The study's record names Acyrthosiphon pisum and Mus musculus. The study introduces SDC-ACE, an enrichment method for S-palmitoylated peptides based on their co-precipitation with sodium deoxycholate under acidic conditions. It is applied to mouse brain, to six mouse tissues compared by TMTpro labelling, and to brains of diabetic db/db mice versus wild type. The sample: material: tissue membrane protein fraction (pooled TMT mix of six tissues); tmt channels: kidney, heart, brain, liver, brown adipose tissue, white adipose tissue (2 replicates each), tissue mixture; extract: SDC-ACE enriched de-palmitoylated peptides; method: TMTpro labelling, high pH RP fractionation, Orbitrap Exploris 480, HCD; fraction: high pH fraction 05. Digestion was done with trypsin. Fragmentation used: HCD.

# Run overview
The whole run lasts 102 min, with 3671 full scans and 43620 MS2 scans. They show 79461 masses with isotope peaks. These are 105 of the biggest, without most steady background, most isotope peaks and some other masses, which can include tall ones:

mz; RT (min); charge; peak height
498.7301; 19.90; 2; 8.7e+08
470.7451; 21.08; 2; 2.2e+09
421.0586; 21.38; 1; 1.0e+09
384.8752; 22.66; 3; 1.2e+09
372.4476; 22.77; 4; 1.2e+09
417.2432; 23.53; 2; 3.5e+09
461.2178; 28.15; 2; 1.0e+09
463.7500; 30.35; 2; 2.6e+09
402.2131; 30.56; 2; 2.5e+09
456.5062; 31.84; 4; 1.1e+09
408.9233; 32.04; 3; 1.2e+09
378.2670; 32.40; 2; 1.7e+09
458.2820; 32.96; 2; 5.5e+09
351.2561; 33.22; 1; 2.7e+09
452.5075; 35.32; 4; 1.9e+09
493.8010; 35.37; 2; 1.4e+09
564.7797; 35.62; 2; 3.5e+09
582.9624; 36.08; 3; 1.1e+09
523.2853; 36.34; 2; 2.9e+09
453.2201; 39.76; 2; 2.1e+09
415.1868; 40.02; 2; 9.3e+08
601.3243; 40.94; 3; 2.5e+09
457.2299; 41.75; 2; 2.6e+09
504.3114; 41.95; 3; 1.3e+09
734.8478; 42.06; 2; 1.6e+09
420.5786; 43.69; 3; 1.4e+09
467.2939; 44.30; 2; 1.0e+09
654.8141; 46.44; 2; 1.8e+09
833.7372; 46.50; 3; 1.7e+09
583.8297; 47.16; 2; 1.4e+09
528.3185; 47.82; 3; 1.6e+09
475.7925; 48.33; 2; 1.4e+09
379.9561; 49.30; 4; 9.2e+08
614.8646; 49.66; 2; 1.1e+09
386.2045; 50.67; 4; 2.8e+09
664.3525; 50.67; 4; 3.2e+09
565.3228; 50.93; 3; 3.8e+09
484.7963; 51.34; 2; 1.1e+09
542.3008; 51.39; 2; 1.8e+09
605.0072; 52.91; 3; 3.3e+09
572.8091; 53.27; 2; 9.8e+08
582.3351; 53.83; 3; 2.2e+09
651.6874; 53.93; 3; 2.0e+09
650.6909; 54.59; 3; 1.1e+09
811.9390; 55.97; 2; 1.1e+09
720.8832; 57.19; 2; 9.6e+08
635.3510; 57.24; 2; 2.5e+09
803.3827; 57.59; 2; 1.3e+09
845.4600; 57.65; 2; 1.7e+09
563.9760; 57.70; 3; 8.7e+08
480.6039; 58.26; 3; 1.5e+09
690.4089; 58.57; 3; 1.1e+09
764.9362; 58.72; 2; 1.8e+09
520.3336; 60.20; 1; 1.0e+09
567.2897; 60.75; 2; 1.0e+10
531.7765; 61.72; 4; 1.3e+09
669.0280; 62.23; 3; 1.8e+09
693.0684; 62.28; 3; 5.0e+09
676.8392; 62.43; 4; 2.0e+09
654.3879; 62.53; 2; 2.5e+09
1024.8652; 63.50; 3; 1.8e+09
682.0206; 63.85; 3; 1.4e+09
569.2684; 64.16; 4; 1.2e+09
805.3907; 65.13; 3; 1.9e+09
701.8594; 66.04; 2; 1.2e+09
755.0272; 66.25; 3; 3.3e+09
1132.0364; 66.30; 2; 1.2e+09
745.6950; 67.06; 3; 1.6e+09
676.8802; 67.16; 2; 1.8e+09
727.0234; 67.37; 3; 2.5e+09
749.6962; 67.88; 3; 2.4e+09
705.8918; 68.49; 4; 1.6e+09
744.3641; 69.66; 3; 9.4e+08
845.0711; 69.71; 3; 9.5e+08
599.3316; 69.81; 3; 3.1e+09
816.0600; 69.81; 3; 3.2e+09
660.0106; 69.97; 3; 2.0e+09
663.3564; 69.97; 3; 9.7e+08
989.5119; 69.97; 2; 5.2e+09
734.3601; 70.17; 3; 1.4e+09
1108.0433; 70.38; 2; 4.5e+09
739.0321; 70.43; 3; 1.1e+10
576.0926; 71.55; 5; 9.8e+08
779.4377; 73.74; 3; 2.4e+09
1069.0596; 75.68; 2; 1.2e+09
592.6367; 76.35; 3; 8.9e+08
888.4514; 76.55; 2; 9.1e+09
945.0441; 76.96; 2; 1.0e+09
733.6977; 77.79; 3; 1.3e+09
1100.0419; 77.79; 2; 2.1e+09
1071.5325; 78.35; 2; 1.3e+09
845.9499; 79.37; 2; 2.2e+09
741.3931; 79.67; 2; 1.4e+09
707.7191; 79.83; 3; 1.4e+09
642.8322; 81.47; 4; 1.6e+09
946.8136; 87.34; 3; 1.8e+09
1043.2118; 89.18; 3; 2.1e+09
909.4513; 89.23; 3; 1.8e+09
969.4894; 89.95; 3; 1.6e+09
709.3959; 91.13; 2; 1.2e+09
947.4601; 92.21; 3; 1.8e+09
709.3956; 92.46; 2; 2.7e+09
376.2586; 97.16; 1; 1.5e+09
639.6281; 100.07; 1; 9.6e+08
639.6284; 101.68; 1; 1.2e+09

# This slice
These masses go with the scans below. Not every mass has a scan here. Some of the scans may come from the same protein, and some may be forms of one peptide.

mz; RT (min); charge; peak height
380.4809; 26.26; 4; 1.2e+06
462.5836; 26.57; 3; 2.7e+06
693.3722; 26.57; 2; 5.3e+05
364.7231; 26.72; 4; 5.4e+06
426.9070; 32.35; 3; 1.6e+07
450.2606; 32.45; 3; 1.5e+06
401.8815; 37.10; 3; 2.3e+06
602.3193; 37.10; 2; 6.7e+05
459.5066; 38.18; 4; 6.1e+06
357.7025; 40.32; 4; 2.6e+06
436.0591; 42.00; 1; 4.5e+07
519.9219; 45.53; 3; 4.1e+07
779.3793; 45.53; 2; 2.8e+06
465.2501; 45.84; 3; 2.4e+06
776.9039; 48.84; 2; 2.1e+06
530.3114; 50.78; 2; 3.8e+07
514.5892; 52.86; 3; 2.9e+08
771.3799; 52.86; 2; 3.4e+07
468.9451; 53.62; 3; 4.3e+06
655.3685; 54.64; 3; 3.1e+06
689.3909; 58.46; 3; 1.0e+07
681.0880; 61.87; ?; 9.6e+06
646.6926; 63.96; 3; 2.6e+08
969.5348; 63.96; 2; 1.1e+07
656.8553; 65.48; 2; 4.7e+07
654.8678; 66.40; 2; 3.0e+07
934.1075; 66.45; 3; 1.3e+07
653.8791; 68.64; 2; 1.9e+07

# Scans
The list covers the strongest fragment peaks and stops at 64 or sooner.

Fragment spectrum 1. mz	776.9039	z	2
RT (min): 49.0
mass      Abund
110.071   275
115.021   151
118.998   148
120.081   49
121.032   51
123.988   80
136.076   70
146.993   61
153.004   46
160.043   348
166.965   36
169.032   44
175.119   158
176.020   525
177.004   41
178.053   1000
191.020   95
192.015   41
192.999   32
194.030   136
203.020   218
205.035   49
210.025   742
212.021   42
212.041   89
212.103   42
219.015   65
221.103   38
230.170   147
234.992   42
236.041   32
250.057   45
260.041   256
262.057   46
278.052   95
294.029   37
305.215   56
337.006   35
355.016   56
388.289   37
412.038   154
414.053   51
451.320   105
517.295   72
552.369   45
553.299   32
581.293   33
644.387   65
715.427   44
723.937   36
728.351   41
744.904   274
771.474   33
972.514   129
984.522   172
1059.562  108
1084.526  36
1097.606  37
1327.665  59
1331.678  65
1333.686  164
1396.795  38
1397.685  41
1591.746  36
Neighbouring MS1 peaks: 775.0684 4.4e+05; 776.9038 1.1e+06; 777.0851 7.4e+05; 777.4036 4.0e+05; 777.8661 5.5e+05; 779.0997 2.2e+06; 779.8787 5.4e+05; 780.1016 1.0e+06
Matched peaks:
| m/z | ion |
|---|---|
| 451.320 | y1 |
| 552.369 | y2 |
| 715.427 | y3 |
| 972.514 | y5 |
| 581.293 | b2 |
| 1084.526 | y6-NH3 |
| 517.295 | b2-CH4SO |
| 553.299 | a2 |
| 744.904 | parent-CH4SO^2 |
| 136.076 | imm. Y |
| 305.215 | tag ion |
Peptide call: (tmtpro)-M(ox)EPC(cam)YTK(tmtpro)
How sure: 0.90
Protein: Protein Niban 1 (Niban1, Q3UW53)

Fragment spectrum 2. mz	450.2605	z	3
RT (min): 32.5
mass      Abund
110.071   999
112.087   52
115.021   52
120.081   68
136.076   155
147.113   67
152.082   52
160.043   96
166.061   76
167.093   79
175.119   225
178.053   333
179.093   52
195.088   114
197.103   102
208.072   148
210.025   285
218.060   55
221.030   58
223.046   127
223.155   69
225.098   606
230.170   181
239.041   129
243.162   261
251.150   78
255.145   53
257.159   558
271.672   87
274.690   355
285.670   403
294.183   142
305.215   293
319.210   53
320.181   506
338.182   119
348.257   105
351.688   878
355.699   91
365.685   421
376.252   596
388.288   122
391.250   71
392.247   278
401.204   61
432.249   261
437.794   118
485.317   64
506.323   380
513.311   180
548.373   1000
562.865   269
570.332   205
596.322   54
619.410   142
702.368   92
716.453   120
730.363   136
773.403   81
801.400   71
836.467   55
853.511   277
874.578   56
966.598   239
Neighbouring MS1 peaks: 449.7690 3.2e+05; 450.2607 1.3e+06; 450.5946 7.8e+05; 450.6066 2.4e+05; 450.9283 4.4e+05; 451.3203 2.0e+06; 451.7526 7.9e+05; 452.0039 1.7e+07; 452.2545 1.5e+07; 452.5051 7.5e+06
Matched peaks:
| m/z | ion |
|---|---|
| 548.373 | y2 |
| 274.690 | y2^2 |
| 619.410 | y3 |
| 836.467 | y5 |
| 376.252 | b1 |
| 513.311 | b2 |
| 257.159 | b2^2 |
| 570.332 | b3 |
| 285.670 | b3^2 |
| 730.363 | b4 |
| 365.685 | b4^2 |
| 801.400 | b5 |
| 401.204 | b5^2 |
| 348.257 | a1 |
| 485.317 | a2 |
| 702.368 | a4 |
| 773.403 | a5 |
| 110.071 | imm. H |
| 305.215 | tag ion |
Peptide call: (tmtpro)-AHGC(cam)APK(tmtpro)
How sure: 0.95
Protein: Ethanolamine kinase 2 (Etnk2, A7MCT6)

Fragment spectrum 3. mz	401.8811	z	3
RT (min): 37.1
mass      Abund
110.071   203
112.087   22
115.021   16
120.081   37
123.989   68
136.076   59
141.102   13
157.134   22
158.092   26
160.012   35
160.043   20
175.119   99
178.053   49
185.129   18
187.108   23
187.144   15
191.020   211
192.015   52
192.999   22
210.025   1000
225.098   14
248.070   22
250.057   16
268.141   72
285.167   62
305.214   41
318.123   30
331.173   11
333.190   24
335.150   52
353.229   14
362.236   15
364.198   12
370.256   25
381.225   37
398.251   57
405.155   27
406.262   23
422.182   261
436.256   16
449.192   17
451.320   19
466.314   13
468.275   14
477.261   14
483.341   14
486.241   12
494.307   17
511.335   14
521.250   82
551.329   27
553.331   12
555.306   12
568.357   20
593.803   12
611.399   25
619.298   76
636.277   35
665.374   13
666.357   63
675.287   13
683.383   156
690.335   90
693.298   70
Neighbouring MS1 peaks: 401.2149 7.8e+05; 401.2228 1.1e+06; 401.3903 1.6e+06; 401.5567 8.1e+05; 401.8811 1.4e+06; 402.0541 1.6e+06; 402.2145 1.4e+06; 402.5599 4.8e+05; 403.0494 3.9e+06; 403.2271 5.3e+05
Matched peaks:
| m/z | ion |
|---|---|
| 175.119 | y1 |
| 335.150 | y2 |
| 422.182 | y3 |
| 521.250 | y4 |
| 636.277 | y5 |
| 693.298 | y6 |
| 285.167 | b2 |
| 398.251 | b3 |
| 511.335 | b4 |
| 568.357 | b5 |
| 683.383 | b6 |
| 158.092 | y1-NH3 |
| 318.123 | y2-NH3 |
| 405.155 | y3-NH3 |
| 675.287 | y6-H2O |
| 268.141 | b2-NH3 |
| 381.225 | b3-NH3 |
| 494.307 | b4-NH3 |
| 551.329 | b5-NH3 |
| 665.374 | b6-H2O |
| 666.357 | b6-NH3 |
| 333.190 | b6-H2O^2 |
| 370.256 | a3 |
| 483.341 | a4 |
| 112.087 | imm. R-NH3 |
Peptide call: QRLLGDVSC(cam)R
How sure: 0.99
Protein: G-protein coupled receptor 37-like 1 (Gpr37l1, Q99JG2)

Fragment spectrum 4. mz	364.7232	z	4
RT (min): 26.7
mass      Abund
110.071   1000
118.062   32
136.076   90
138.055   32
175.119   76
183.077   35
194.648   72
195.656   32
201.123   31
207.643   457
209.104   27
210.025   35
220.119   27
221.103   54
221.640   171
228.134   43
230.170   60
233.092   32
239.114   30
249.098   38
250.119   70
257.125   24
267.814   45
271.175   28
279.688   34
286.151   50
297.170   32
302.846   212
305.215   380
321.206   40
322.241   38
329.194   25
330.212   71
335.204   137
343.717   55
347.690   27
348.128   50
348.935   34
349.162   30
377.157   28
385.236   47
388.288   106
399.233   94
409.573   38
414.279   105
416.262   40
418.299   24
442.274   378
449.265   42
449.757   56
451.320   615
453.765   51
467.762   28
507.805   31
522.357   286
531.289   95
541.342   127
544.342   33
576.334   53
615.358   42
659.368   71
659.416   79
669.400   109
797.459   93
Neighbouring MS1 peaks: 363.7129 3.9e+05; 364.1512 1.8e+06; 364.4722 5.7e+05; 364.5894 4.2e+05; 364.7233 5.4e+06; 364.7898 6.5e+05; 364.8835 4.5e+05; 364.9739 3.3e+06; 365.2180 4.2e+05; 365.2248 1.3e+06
Matched peaks:
| m/z | ion |
|---|---|
| 451.320 | y1 |
| 522.357 | y2 |
| 659.416 | y3 |
| 330.212 | y3^2 |
| 507.805 | y6^2 |
| 442.274 | b1 |
| 221.640 | b1^2 |
| 541.342 | b2 |
| 271.175 | b2^2 |
| 669.400 | b3 |
| 335.204 | b3^2 |
| 797.459 | b4 |
| 399.233 | b4^2 |
| 467.762 | b5^2 |
| 449.757 | y5-NH3^2 |
| 414.279 | a1 |
| 209.104 | internal-HA |
| 228.134 | internal-VQ |
| 257.125 | internal-QQ |
| 110.071 | imm. H |
| 305.215 | tag ion |
Peptide call: (tmtpro)-HVQQHAK(tmtpro)
How sure: 0.99
Protein: Catechol O-methyltransferase (Comt, O88587)

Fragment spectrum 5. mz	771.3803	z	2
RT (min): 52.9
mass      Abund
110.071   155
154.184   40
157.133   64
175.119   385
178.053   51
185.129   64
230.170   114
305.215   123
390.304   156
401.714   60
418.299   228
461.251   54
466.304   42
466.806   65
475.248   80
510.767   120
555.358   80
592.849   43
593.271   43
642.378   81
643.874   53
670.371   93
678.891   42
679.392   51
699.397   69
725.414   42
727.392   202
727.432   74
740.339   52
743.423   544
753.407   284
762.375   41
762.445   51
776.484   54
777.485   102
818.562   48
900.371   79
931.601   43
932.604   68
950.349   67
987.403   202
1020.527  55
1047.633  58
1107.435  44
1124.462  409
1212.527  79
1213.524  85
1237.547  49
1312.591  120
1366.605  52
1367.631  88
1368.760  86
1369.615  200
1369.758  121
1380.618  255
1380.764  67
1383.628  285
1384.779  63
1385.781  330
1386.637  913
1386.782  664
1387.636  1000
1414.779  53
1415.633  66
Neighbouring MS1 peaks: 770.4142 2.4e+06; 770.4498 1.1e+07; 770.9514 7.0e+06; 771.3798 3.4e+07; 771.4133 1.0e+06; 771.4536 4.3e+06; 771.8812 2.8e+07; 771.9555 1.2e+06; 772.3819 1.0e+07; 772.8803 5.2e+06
Matched peaks:
| m/z | ion |
|---|---|
| 175.119 | y1 |
| 593.271 | y5 |
| 740.339 | y6 |
| 900.371 | y7 |
| 987.403 | y8 |
| 1124.462 | y9 |
| 418.299 | b1 |
| 555.358 | b2 |
| 475.248 | b5^2 |
| 1020.527 | b6 |
| 510.767 | b6^2 |
| 1367.631 | b9 |
| 1107.435 | y9-NH3 |
| 390.304 | a1 |
| 762.375 | parent-H2O^2 |
| 110.071 | imm. H |
| 305.215 | tag ion |
Peptide call: (tmtpro)-IHSC(cam)FAMTDR
How sure: 0.99
Protein: Acyl-Coenzyme A dehydrogenase family, member 12 (Acad12, D3Z7X0)

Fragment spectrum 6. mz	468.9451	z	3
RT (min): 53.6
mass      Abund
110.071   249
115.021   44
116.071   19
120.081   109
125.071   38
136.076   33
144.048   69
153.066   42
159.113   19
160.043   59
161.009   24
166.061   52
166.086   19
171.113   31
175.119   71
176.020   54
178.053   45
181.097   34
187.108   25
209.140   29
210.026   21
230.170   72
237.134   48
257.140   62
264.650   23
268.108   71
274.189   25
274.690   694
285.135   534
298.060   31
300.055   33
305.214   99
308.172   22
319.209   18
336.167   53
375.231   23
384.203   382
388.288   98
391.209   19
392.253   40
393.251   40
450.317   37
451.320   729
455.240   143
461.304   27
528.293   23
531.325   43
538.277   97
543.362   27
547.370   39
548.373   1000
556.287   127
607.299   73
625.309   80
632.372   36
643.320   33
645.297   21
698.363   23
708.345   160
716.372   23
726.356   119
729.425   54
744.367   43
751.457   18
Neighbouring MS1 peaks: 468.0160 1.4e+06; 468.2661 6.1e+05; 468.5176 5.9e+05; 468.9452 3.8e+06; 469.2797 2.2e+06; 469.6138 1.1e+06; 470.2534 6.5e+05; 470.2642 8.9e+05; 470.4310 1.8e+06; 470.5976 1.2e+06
Matched peaks:
| m/z | ion |
|---|---|
| 451.320 | y1 |
| 548.373 | y2 |
| 274.690 | y2^2 |
| 285.135 | b2 |
| 384.203 | b3 |
| 455.240 | b4 |
| 556.287 | b5 |
| 643.320 | b6 |
| 744.367 | b7 |
| 538.277 | b5-H2O |
| 625.309 | b6-H2O |
| 726.356 | b7-H2O |
| 257.140 | a2 |
| 528.293 | a5 |
| 716.372 | a7 |
| 171.113 | internal-VA |
| 209.140 | internal-HV-CO |
| 237.134 | internal-HV |
| 308.172 | internal-HVA |
| 110.071 | imm. H |
| 120.081 | imm. F |
| 305.214 | tag ion |
Peptide call: FHVATSTLPK(tmtpro)
How sure: 0.99
Protein: G-protein coupled receptor 37-like 1 (Gpr37l1, Q99JG2)

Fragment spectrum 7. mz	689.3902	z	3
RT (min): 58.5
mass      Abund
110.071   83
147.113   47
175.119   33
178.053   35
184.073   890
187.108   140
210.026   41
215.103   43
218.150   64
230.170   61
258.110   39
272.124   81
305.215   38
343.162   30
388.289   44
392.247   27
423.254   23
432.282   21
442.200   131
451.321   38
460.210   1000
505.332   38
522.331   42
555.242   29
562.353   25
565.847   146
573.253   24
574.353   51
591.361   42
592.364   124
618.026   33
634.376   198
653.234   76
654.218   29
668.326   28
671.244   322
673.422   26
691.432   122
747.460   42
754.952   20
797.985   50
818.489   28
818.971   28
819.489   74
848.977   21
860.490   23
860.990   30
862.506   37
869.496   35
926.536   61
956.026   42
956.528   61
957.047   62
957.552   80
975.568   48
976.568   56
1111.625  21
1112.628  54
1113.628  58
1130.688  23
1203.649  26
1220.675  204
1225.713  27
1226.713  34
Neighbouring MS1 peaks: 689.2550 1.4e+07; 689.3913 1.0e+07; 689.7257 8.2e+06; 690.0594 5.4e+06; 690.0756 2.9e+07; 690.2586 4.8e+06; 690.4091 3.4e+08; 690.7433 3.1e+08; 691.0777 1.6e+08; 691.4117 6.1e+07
Matched peaks:
| m/z | ion |
|---|---|
| 451.321 | y1 |
| 522.331 | y3^2 |
| 1130.688 | y4 |
| 565.847 | y4^2 |
| 634.376 | y5^2 |
| 747.460 | y7^2 |
| 797.985 | y8^2 |
| 862.506 | y9^2 |
| 926.536 | y11^2 |
| 618.026 | y11^3 |
| 215.103 | b2 |
| 272.124 | b3 |
| 343.162 | b4 |
| 573.253 | b6 |
| 555.242 | b6-H2O |
| 668.326 | b7-H2O |
| 187.108 | a2 |
| 110.071 | imm. H |
| 305.215 | tag ion |
Peptide call: DVGAETLLHSC(cam)K(tmtpro)K(tmtpro)
How sure: 0.99
Protein: Cytosolic non-specific dipeptidase (Cndp2, Q9D1A2)

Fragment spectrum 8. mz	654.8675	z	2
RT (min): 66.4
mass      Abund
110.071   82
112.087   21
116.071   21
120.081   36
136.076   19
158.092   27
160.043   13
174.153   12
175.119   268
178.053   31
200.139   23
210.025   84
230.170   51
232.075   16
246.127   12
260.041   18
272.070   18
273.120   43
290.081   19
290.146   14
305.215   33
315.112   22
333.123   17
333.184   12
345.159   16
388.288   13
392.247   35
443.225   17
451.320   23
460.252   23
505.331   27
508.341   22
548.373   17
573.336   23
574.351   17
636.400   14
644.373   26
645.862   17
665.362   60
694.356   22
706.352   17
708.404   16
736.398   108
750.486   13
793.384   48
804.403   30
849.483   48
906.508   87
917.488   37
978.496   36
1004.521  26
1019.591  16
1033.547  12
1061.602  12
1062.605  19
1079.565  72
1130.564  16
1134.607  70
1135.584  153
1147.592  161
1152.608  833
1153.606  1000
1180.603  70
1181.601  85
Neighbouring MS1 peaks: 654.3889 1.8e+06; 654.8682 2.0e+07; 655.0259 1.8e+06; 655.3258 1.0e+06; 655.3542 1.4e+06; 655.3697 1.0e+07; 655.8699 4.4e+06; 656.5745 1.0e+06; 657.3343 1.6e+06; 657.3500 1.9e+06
Matched peaks:
| m/z | ion |
|---|---|
| 175.119 | y1 |
| 290.146 | y2 |
| 460.252 | y4 |
| 573.336 | y5 |
| 644.373 | y6 |
| 804.403 | y7 |
| 917.488 | y8 |
| 392.247 | b1 |
| 505.331 | b2 |
| 665.362 | b3 |
| 736.398 | b4 |
| 849.483 | b5 |
| 906.508 | b6 |
| 1019.591 | b7 |
| 1134.607 | b8 |
| 158.092 | y1-NH3 |
| 273.120 | y2-NH3 |
| 443.225 | y4-NH3 |
| 708.404 | a4 |
| 645.862 | parent-H2O^2 |
| 345.159 | internal-LC(cam)A |
| 112.087 | imm. R-NH3 |
| 305.215 | tag ion |
Peptide call: (tmtpro)-SLC(cam)ALGIDR
How sure: 0.99
Protein: G-protein coupled receptor 37-like 1 (Gpr37l1, Q99JG2)

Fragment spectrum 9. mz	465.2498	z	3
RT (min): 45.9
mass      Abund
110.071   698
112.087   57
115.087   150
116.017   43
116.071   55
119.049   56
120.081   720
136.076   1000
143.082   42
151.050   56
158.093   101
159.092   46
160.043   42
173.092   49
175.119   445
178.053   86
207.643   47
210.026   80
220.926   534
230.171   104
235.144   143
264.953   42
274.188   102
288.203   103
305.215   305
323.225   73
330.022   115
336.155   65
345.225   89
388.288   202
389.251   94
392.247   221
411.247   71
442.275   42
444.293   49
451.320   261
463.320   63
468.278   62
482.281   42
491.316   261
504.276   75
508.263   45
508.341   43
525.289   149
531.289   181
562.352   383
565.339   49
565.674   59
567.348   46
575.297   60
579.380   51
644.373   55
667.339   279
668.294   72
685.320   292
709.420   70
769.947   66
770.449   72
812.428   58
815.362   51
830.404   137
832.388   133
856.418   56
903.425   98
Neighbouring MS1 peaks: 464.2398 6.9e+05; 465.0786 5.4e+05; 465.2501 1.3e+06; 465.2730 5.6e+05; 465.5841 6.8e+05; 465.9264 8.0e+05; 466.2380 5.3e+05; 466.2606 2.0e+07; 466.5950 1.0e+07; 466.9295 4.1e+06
Matched peaks:
| m/z | ion |
|---|---|
| 175.119 | y1 |
| 274.188 | y2 |
| 411.247 | y3 |
| 525.289 | y4 |
| 685.320 | y5 |
| 832.388 | y6 |
| 903.425 | y7 |
| 392.247 | b1 |
| 491.316 | b2 |
| 562.352 | b3 |
| 709.420 | b4 |
| 158.093 | y1-NH3 |
| 508.263 | y4-NH3 |
| 668.294 | y5-NH3 |
| 815.362 | y6-NH3 |
| 463.320 | a2 |
| 110.071 | imm. H |
| 112.087 | imm. R-NH3 |
| 120.081 | imm. F |
| 305.215 | tag ion |
Peptide call: (tmtpro)-SVAFC(cam)NHVR
How sure: 0.99
Protein: Protein Niban 1 (Niban1, Q3UW53)

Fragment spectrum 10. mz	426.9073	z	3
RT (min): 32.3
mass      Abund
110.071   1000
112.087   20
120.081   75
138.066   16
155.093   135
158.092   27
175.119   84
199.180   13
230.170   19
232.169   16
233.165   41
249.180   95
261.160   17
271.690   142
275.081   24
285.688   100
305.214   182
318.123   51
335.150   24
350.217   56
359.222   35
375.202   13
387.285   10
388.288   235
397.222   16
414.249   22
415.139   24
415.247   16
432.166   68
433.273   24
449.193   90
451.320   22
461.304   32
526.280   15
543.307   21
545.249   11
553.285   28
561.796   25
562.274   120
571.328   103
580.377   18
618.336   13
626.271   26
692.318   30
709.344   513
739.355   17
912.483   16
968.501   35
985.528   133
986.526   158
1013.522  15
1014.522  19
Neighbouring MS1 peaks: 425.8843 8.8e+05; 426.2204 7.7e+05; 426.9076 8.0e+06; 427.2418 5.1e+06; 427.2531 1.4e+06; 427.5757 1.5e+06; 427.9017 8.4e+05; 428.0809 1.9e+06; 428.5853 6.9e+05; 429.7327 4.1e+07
Matched peaks:
| m/z | ion |
|---|---|
| 175.119 | y1 |
| 335.150 | y2 |
| 449.193 | y3 |
| 562.274 | y4 |
| 709.344 | y5 |
| 571.328 | y6^2 |
| 285.688 | b2^2 |
| 359.222 | b3^2 |
| 158.092 | y1-NH3 |
| 318.123 | y2-NH3 |
| 432.166 | y3-NH3 |
| 545.249 | y4-NH3 |
| 692.318 | y5-NH3 |
| 350.217 | b3-H2O^2 |
| 233.165 | internal-FI-CO |
| 261.160 | internal-FI |
| 275.081 | internal-NC(cam) |
| 375.202 | internal-FIN |
| 580.377 | internal-K(tmtpro)F |
| 110.071 | imm. H |
| 112.087 | imm. R-NH3 |
| 120.081 | imm. F |
| 305.214 | tag ion |
Peptide call: HK(tmtpro)FINC(cam)R
How sure: 0.99
Protein: Synaptic vesicle glycoprotein 2B (Sv2b, Q8BG39)

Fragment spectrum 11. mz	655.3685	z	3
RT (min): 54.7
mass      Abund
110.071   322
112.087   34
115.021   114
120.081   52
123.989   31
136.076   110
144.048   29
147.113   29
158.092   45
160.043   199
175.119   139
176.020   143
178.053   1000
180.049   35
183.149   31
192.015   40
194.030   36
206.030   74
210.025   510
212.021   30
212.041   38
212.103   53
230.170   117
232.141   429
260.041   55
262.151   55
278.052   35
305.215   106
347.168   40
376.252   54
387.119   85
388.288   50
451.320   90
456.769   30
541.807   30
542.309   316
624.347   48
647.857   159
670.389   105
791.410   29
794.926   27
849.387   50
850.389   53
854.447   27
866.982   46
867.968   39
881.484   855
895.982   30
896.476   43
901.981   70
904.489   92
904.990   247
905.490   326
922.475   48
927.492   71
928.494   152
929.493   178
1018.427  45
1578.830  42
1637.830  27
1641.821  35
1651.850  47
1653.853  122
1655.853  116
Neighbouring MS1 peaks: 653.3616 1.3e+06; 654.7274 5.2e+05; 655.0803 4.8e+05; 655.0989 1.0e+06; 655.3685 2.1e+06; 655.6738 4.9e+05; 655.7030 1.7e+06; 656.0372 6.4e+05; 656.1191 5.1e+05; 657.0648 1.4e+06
Matched peaks:
| m/z | ion |
|---|---|
| 175.119 | y1 |
| 232.141 | y2 |
| 347.168 | y3 |
| 670.389 | y6 |
| 881.484 | y8 |
| 794.926 | y11^2 |
| 376.252 | b1 |
| 542.309 | b4^2 |
| 647.857 | b6^2 |
| 866.982 | b10^2 |
| 158.092 | y1-NH3 |
| 112.087 | imm. R-NH3 |
| 305.215 | tag ion |
Peptide call: (tmtpro)-AC(cam)K(tmtpro)DPNPIIDGR
How sure: 0.99
Protein: RNA-binding protein 38 (Rbm38, Q62176) (or a close relative)

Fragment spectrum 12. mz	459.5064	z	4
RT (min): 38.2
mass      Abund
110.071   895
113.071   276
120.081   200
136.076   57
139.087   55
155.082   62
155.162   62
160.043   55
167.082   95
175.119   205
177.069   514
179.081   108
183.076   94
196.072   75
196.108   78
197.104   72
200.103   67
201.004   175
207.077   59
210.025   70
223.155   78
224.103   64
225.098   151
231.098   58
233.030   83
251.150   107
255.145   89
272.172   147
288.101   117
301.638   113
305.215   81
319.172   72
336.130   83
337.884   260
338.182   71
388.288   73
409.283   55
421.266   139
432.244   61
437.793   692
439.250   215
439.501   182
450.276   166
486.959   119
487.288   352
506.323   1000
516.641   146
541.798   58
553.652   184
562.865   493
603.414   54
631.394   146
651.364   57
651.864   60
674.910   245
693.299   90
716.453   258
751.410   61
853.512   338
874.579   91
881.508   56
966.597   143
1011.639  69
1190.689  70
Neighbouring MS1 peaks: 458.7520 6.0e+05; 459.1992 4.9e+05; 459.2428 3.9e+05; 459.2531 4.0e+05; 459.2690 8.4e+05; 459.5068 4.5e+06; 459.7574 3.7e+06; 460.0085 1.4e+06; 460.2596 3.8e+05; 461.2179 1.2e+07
Matched peaks: -
Peptide call: unidentified

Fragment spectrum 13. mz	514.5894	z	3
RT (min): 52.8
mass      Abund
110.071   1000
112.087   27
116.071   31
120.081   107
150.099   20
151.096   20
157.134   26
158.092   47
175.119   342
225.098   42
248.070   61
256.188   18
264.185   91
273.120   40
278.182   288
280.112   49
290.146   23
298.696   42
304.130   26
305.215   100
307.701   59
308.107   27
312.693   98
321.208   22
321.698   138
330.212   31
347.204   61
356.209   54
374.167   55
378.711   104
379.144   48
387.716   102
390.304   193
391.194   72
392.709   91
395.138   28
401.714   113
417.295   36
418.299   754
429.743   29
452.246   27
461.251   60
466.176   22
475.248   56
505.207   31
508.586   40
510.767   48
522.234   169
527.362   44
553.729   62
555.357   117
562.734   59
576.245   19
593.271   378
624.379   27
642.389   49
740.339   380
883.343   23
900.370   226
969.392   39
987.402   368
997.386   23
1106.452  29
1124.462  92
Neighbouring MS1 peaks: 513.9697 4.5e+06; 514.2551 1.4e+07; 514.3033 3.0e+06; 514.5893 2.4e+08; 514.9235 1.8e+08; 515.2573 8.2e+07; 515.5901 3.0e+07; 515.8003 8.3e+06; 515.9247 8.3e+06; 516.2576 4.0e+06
The same neutral mass as scan 5, in a different charge state and at about the same time. Recurring here: scan 5's b5^2, b6^2, y1, y5, y6, y7, y8 and y9.
Matched peaks:
| m/z | ion |
|---|---|
| 175.119 | y1 |
| 290.146 | y2 |
| 391.194 | y3 |
| 522.234 | y4 |
| 593.271 | y5 |
| 740.339 | y6 |
| 900.370 | y7 |
| 987.402 | y8 |
| 1124.462 | y9 |
| 562.734 | y9^2 |
| 418.299 | b1 |
| 555.357 | b2 |
| 278.182 | b2^2 |
| 642.389 | b3 |
| 321.698 | b3^2 |
| 401.714 | b4^2 |
| 475.248 | b5^2 |
| 510.767 | b6^2 |
| 158.092 | y1-NH3 |
| 273.120 | y2-NH3 |
| 374.167 | y3-NH3 |
| 505.207 | y4-NH3 |
| 576.245 | y5-NH3 |
| 883.343 | y7-NH3 |
| 969.392 | y8-H2O |
| 1106.452 | y9-H2O |
| 553.729 | y9-H2O^2 |
| 624.379 | b3-H2O |
| 312.693 | b3-H2O^2 |
| 392.709 | b4-H2O^2 |
| 390.304 | a1 |
| 527.362 | a2 |
| 508.586 | parent-H2O^3 |
| 225.098 | internal-HS |
| 248.070 | internal-SC(cam) |
| 280.112 | internal-C(cam)F-CO |
| 304.130 | internal-AMT |
| 308.107 | internal-C(cam)F |
| 379.144 | internal-C(cam)FA |
| 395.138 | internal-SC(cam)F |
| 466.176 | internal-SC(cam)FA |
| 110.071 | imm. H |
| 112.087 | imm. R-NH3 |
| 120.081 | imm. F |
| 305.215 | tag ion |
Peptide call: (tmtpro)-IHSC(cam)FAMTDR
How sure: 0.99
Protein: Acyl-Coenzyme A dehydrogenase family, member 12 (Acad12, D3Z7X0)

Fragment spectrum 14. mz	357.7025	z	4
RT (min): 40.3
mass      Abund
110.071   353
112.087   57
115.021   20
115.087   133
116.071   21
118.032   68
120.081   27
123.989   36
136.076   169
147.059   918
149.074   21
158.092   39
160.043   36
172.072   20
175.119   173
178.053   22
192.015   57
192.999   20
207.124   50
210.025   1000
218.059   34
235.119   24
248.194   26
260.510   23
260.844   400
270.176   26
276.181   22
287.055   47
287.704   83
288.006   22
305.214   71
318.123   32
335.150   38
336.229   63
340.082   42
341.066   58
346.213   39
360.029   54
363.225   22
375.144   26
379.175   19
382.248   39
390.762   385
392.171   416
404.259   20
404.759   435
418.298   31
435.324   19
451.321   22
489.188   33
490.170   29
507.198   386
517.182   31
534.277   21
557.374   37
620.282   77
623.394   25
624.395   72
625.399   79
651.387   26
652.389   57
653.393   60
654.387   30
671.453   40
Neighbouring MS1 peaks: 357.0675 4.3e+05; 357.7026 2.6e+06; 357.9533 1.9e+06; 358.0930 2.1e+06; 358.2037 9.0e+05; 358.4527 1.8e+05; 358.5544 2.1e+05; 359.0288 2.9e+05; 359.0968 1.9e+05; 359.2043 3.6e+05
Matched peaks:
| m/z | ion |
|---|---|
| 175.119 | y1 |
| 335.150 | y2 |
| 392.171 | y3 |
| 507.198 | y4 |
| 620.282 | y5 |
| 379.175 | y6^2 |
| 418.298 | b1 |
| 287.704 | b2^2 |
| 671.453 | b3 |
| 336.229 | b3^2 |
| 404.759 | b4^2 |
| 270.176 | b4^3 |
| 346.213 | b6^3 |
| 158.092 | y1-NH3 |
| 318.123 | y2-NH3 |
| 375.144 | y3-NH3 |
| 489.188 | y4-H2O |
| 490.170 | y4-NH3 |
| 557.374 | b2-NH3 |
| 110.071 | imm. H |
| 112.087 | imm. R-NH3 |
| 305.214 | tag ion |
Peptide call: (tmtpro)-LRPHLDGC(cam)R
How sure: 0.99
Protein: Hexosyltransferase (mKIAA1402, Q80TE1)

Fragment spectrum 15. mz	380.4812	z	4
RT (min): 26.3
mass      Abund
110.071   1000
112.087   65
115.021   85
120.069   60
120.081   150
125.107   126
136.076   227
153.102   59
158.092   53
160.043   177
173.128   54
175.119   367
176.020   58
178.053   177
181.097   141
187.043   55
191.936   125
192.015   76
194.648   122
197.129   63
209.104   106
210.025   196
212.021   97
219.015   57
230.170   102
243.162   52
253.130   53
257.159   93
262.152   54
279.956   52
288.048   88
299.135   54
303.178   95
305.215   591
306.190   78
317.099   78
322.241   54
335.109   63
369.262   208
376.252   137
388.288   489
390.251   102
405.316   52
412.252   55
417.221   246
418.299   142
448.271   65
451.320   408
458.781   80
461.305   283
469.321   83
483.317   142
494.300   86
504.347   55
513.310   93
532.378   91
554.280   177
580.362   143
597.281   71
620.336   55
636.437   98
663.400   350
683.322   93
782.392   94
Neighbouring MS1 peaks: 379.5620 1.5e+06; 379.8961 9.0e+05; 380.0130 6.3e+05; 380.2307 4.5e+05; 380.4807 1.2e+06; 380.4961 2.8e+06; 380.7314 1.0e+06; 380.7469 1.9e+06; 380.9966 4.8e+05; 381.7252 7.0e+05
Matched peaks:
| m/z | ion |
|---|---|
| 175.119 | y1 |
| 303.178 | y2 |
| 417.221 | y3 |
| 554.280 | y4 |
| 683.322 | y5 |
| 782.392 | y6 |
| 369.262 | b1^2 |
| 483.317 | b3^2 |
| 158.092 | y1-NH3 |
| 110.071 | imm. H |
| 112.087 | imm. R-NH3 |
| 305.215 | tag ion |
Peptide call: (tmtpro)-K(tmtpro)VEHNQR
How sure: 0.99
Protein: Cytochrome P450 2A4 (Cyp2a4, P15392) (or a close relative)

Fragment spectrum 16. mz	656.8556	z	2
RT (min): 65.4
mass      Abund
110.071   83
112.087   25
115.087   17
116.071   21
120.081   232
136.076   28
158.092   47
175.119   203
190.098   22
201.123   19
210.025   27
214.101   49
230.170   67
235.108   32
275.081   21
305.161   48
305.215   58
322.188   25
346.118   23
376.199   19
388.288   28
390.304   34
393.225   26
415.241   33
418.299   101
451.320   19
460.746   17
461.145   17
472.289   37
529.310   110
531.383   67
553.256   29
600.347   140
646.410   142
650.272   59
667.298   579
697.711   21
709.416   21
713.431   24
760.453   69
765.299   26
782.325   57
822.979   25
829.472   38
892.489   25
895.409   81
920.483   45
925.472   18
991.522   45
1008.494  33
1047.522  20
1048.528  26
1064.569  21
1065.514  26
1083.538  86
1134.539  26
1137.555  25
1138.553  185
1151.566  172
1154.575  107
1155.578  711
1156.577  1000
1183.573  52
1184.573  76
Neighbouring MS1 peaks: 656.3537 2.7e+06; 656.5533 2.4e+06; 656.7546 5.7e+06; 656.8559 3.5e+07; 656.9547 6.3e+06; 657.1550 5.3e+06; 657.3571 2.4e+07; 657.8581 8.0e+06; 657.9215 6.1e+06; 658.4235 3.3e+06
Matched peaks:
| m/z | ion |
|---|---|
| 175.119 | y1 |
| 322.188 | y2 |
| 393.225 | y3 |
| 553.256 | y4 |
| 667.298 | y5 |
| 782.325 | y6 |
| 895.409 | y7 |
| 418.299 | b1 |
| 531.383 | b2 |
| 646.410 | b3 |
| 760.453 | b4 |
| 920.483 | b5 |
| 991.522 | b6 |
| 158.092 | y1-NH3 |
| 305.161 | y2-NH3 |
| 376.199 | y3-NH3 |
| 650.272 | y5-NH3 |
| 765.299 | y6-NH3 |
| 390.304 | a1 |
| 892.489 | a5 |
| 346.118 | internal-NC(cam)A |
| 461.145 | internal-DNC(cam)A |
| 112.087 | imm. R-NH3 |
| 120.081 | imm. F |
| 305.215 | tag ion |
Peptide call: (tmtpro)-LIDNC(cam)AFR
How sure: 0.99
Protein: Phosphorylase b kinase gamma catalytic chain, liver/testis isoform (Phkg2, Q9DB30)

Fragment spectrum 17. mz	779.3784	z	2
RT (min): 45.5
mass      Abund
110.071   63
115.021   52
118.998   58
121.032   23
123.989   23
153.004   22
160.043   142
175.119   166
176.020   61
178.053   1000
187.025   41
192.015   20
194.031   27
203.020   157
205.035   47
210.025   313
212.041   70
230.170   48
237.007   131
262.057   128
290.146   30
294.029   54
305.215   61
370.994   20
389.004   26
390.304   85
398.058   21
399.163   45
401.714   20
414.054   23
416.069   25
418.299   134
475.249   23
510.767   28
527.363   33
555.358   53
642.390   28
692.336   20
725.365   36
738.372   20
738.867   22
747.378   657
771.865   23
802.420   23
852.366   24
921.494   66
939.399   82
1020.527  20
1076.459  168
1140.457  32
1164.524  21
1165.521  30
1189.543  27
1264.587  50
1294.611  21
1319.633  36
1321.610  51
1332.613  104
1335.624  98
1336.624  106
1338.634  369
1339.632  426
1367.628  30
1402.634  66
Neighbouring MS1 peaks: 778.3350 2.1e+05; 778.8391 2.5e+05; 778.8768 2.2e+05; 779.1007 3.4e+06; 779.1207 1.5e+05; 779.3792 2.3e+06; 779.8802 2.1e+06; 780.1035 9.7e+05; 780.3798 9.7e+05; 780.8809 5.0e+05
Relative to scan 13, the neutral mass is about 16.00 Da heavier. Shared peaks include scan 13's b1, b2, b3, b5^2, b6^2, y1 and y2. Moved by the same mass: scan 13's y9 to 1140.457.
Matched peaks:
| m/z | ion |
|---|---|
| 175.119 | y1 |
| 290.146 | y2 |
| 1140.457 | y9 |
| 418.299 | b1 |
| 555.358 | b2 |
| 642.390 | b3 |
| 802.420 | b4 |
| 475.249 | b5^2 |
| 1020.527 | b6 |
| 510.767 | b6^2 |
| 692.336 | y6-CH4SO |
| 852.366 | y7-CH4SO |
| 939.399 | y8-CH4SO |
| 1076.459 | y9-CH4SO |
| 1319.633 | b9-CH4SO |
| 390.304 | a1 |
| 527.363 | a2 |
| 747.378 | parent-CH4SO^2 |
| 110.071 | imm. H |
| 305.215 | tag ion |
Peptide call: (tmtpro)-IHSC(cam)FAM(ox)TDR
How sure: 0.90
Protein: Acyl-Coenzyme A dehydrogenase family, member 12 (Acad12, D3Z7X0)

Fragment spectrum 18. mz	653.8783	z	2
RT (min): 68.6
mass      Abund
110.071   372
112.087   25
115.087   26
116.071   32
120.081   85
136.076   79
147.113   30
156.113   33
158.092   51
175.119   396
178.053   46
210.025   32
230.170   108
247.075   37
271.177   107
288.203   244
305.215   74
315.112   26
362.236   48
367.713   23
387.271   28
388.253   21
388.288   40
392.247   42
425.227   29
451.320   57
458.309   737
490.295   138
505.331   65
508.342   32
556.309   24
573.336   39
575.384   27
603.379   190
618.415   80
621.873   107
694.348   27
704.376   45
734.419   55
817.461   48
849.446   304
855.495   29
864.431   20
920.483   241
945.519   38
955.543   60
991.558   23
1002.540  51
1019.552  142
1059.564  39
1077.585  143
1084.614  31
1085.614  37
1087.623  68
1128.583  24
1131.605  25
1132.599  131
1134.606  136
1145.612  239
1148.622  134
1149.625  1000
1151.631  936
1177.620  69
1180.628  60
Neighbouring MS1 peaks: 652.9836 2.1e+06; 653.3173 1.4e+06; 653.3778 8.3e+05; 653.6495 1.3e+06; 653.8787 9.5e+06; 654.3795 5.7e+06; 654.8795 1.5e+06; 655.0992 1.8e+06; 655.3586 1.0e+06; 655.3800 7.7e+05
Matched peaks:
| m/z | ion |
|---|---|
| 175.119 | y1 |
| 288.203 | y2 |
| 387.271 | y3 |
| 458.309 | y4 |
| 573.336 | y5 |
| 704.376 | y6 |
| 817.461 | y7 |
| 945.519 | y8 |
| 362.236 | b1 |
| 490.295 | b2 |
| 603.379 | b3 |
| 734.419 | b4 |
| 849.446 | b5 |
| 920.483 | b6 |
| 1019.552 | b7 |
| 158.092 | y1-NH3 |
| 271.177 | y2-NH3 |
| 556.309 | y5-NH3 |
| 575.384 | a3 |
| 991.558 | a7 |
| 112.087 | imm. R-NH3 |
| 305.215 | tag ion |
Peptide call: (tmtpro)-GQIMDAVIR
How sure: 0.99
Protein: Catechol O-methyltransferase (Comt, O88587)

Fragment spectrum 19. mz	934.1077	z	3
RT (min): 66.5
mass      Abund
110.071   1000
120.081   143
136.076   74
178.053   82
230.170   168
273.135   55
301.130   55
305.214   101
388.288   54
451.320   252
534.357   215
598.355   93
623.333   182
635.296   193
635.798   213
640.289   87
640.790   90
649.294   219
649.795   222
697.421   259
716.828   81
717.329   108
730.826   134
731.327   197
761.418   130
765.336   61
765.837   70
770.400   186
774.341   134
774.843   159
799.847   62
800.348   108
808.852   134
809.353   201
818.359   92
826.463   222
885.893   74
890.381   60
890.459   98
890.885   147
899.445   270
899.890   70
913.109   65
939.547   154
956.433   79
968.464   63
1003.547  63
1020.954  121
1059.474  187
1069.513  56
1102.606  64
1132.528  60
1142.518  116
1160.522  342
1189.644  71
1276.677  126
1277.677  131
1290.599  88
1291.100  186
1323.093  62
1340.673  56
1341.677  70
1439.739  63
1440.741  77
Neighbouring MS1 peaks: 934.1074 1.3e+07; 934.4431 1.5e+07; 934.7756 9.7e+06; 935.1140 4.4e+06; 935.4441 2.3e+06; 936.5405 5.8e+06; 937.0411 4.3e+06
Matched peaks:
| m/z | ion |
|---|---|
| 451.320 | y1 |
| 598.355 | y2 |
| 761.418 | y3 |
| 890.459 | y4 |
| 1003.547 | y5 |
| 1340.673 | y8 |
| 623.333 | b4 |
| 770.400 | b5 |
| 899.445 | b6 |
| 1059.474 | b7 |
| 1160.522 | b8 |
| 649.294 | b9^2 |
| 730.826 | b10^2 |
| 774.341 | b11^2 |
| 534.357 | y2-CH4SO |
| 697.421 | y3-CH4SO |
| 826.463 | y4-CH4SO |
| 939.547 | y5-CH4SO |
| 1102.606 | y6-CH4SO |
| 1189.644 | y7-CH4SO |
| 1276.677 | y8-CH4SO |
| 1439.739 | y9-CH4SO |
| 1142.518 | b8-H2O |
| 640.289 | b9-H2O^2 |
| 765.336 | b11-H2O^2 |
| 808.852 | b12-H2O^2 |
| 890.381 | b13-H2O^2 |
| 1132.528 | a8 |
| 273.135 | internal-HY-CO |
| 301.130 | internal-HY |
| 110.071 | imm. H |
| 120.081 | imm. F |
| 136.076 | imm. Y |
| 305.214 | tag ion |
| 640.790 | b9-H2O^2 isotope |
| 649.795 | b9^2 isotope |
| 731.327 | b10^2 isotope |
| 765.837 | b11-H2O^2 isotope |
| 774.843 | b11^2 isotope |
| 809.353 | b12-H2O^2 isotope |
| 1277.677 | y8-CH4SO isotope |
| 1341.677 | y8 isotope |
| 1440.741 | y9-CH4SO isotope |
Peptide call: (tmtpro)-GSSSFEC(cam)THYSSYLEYM(ox)K(tmtpro)
How sure: 0.99
Protein: Catechol O-methyltransferase (Comt, O88587)

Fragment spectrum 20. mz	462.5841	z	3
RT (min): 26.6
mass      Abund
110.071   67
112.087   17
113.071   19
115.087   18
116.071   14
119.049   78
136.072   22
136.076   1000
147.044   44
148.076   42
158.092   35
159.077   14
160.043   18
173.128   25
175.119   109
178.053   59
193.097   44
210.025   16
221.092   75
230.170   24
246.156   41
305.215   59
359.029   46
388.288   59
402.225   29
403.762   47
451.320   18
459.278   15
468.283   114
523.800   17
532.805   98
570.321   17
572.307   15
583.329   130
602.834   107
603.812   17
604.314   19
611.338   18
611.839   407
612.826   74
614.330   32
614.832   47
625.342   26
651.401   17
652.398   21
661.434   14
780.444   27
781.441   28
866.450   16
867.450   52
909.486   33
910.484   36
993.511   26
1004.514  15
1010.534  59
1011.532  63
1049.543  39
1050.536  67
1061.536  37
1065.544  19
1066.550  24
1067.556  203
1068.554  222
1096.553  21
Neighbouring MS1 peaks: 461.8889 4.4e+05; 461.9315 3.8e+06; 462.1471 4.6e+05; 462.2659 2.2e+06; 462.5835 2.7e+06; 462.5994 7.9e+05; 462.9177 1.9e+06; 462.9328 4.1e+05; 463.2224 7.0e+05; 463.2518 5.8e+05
Matched peaks:
| m/z | ion |
|---|---|
| 175.119 | y1 |
| 246.156 | y2 |
| 403.762 | y4^2 |
| 468.283 | y5^2 |
| 532.805 | y6^2 |
| 583.329 | y7^2 |
| 611.839 | y8^2 |
| 221.092 | b2 |
| 158.092 | y1-NH3 |
| 661.434 | y3-NH3 |
| 459.278 | y5-H2O^2 |
| 523.800 | y6-H2O^2 |
| 602.834 | y8-H2O^2 |
| 193.097 | a2 |
| 159.077 | internal-GT |
| 112.087 | imm. R-NH3 |
| 136.076 | imm. Y |
| 305.215 | tag ion |
Peptide call: YGTEEQK(tmtpro)AR
How sure: 0.99
Protein: Acyl-Coenzyme A dehydrogenase family, member 12 (Acad12, D3Z7X0)

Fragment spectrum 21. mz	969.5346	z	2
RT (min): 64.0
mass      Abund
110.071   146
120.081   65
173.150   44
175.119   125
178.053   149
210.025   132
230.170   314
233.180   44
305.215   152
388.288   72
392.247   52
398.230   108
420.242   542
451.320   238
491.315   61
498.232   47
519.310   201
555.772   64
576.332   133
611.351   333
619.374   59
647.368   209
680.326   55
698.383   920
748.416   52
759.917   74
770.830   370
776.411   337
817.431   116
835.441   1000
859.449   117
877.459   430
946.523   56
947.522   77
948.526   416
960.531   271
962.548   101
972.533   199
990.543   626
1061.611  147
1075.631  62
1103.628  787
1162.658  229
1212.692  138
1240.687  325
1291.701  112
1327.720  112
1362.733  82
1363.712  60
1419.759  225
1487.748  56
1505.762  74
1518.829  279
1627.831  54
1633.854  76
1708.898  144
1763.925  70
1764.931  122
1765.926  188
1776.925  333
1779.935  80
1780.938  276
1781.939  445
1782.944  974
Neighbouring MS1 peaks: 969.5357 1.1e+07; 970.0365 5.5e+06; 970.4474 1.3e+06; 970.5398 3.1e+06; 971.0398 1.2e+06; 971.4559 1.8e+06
Matched peaks:
| m/z | ion |
|---|---|
| 451.320 | y1 |
| 611.351 | y2 |
| 698.383 | y3 |
| 835.441 | y4 |
| 948.526 | y5 |
| 1061.611 | y6 |
| 1162.658 | y7 |
| 1291.701 | y8 |
| 1362.733 | y9 |
| 1419.759 | y10 |
| 1518.829 | y11 |
| 759.917 | y11^2 |
| 420.242 | b1 |
| 519.310 | b2 |
| 576.332 | b3 |
| 647.368 | b4 |
| 776.411 | b5 |
| 877.459 | b6 |
| 990.543 | b7 |
| 1103.628 | b8 |
| 1240.687 | b9 |
| 1327.720 | b10 |
| 1487.748 | b11 |
| 817.431 | y4-H2O |
| 859.449 | b6-H2O |
| 972.533 | b7-H2O |
| 392.247 | a1 |
| 491.315 | a2 |
| 619.374 | a4 |
| 748.416 | a5 |
| 962.548 | a7 |
| 1075.631 | a8 |
| 1212.692 | a9 |
| 960.531 | parent-H2O^2 |
| 110.071 | imm. H |
| 305.215 | tag ion |
Peptide call: (tmtpro)-DVGAETLLHSC(cam)K(tmtpro)
How sure: 0.99
Protein: Cytosolic non-specific dipeptidase (Cndp2, Q9D1A2)

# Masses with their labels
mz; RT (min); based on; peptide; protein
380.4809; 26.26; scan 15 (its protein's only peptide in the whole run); (tmtpro)-K(tmtpro)VEHNQR; Cyp2a4 (or a close relative) (rests on one peptide)
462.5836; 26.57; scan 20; YGTEEQK(tmtpro)AR; Acad12
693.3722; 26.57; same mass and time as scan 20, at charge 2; YGTEEQK(tmtpro)AR; Acad12
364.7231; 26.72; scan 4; (tmtpro)-HVQQHAK(tmtpro); Comt
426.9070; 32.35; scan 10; HK(tmtpro)FINC(cam)R; Sv2b
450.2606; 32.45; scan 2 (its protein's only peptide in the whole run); (tmtpro)-AHGC(cam)APK(tmtpro); Etnk2 (rests on one peptide)
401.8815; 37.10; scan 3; QRLLGDVSC(cam)R; Gpr37l1
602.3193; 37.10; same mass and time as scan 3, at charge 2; QRLLGDVSC(cam)R; Gpr37l1
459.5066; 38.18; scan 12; unlabelled; -
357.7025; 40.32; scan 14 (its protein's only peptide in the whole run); (tmtpro)-LRPHLDGC(cam)R; Hexosyltransferase (Q80TE1) (rests on one peptide)
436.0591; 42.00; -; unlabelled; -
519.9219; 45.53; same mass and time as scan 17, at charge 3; (tmtpro)-IHSC(cam)FAM(ox)TDR; Acad12
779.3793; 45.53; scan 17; (tmtpro)-IHSC(cam)FAM(ox)TDR; Acad12
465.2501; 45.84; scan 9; (tmtpro)-SVAFC(cam)NHVR; Niban1
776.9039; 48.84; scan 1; (tmtpro)-M(ox)EPC(cam)YTK(tmtpro); Niban1
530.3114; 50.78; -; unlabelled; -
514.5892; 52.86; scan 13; (tmtpro)-IHSC(cam)FAMTDR; Acad12
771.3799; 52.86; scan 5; (tmtpro)-IHSC(cam)FAMTDR; Acad12
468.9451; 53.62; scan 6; FHVATSTLPK(tmtpro); Gpr37l1
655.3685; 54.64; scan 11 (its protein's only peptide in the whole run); (tmtpro)-AC(cam)K(tmtpro)DPNPIIDGR; Rbm38 (or a close relative) (rests on one peptide)
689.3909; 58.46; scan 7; DVGAETLLHSC(cam)K(tmtpro)K(tmtpro); Cndp2
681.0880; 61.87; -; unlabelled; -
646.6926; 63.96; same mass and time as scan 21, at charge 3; (tmtpro)-DVGAETLLHSC(cam)K(tmtpro); Cndp2
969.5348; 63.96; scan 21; (tmtpro)-DVGAETLLHSC(cam)K(tmtpro); Cndp2
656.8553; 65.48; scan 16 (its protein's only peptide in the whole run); (tmtpro)-LIDNC(cam)AFR; Phkg2 (rests on one peptide)
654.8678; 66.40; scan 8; (tmtpro)-SLC(cam)ALGIDR; Gpr37l1
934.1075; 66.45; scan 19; (tmtpro)-GSSSFEC(cam)THYSSYLEYM(ox)K(tmtpro); Comt
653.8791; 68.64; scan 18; (tmtpro)-GQIMDAVIR; Comt

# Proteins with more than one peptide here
- Scans 1 and 9: 2 peptides of Protein Niban 1 (Niban1, Q3UW53). These scans cover residues 37-45 and 405-411 of its 926 residues.
- Scans 3, 6 and 8: 3 peptides of G-protein coupled receptor 37-like 1 (Gpr37l1, Q99JG2). These scans cover residues 195-204 and 220-238 of its 481 residues.
- Scans 4, 18 and 19: 3 peptides of Catechol O-methyltransferase (Comt, O88587). These scans cover residues 55-61, 90-98 and 228-245 of its 265 residues.
- Scans 5, 13, 17 and 20: 2 peptides of Acyl-Coenzyme A dehydrogenase family, member 12 (Acad12, D3Z7X0). These scans cover residues 261-269 and 279-288 of its 555 residues.
- Scans 7 and 21: 2 peptides of Cytosolic non-specific dipeptidase (Cndp2, Q9D1A2). These scans cover residues 290-302 of its 475 residues.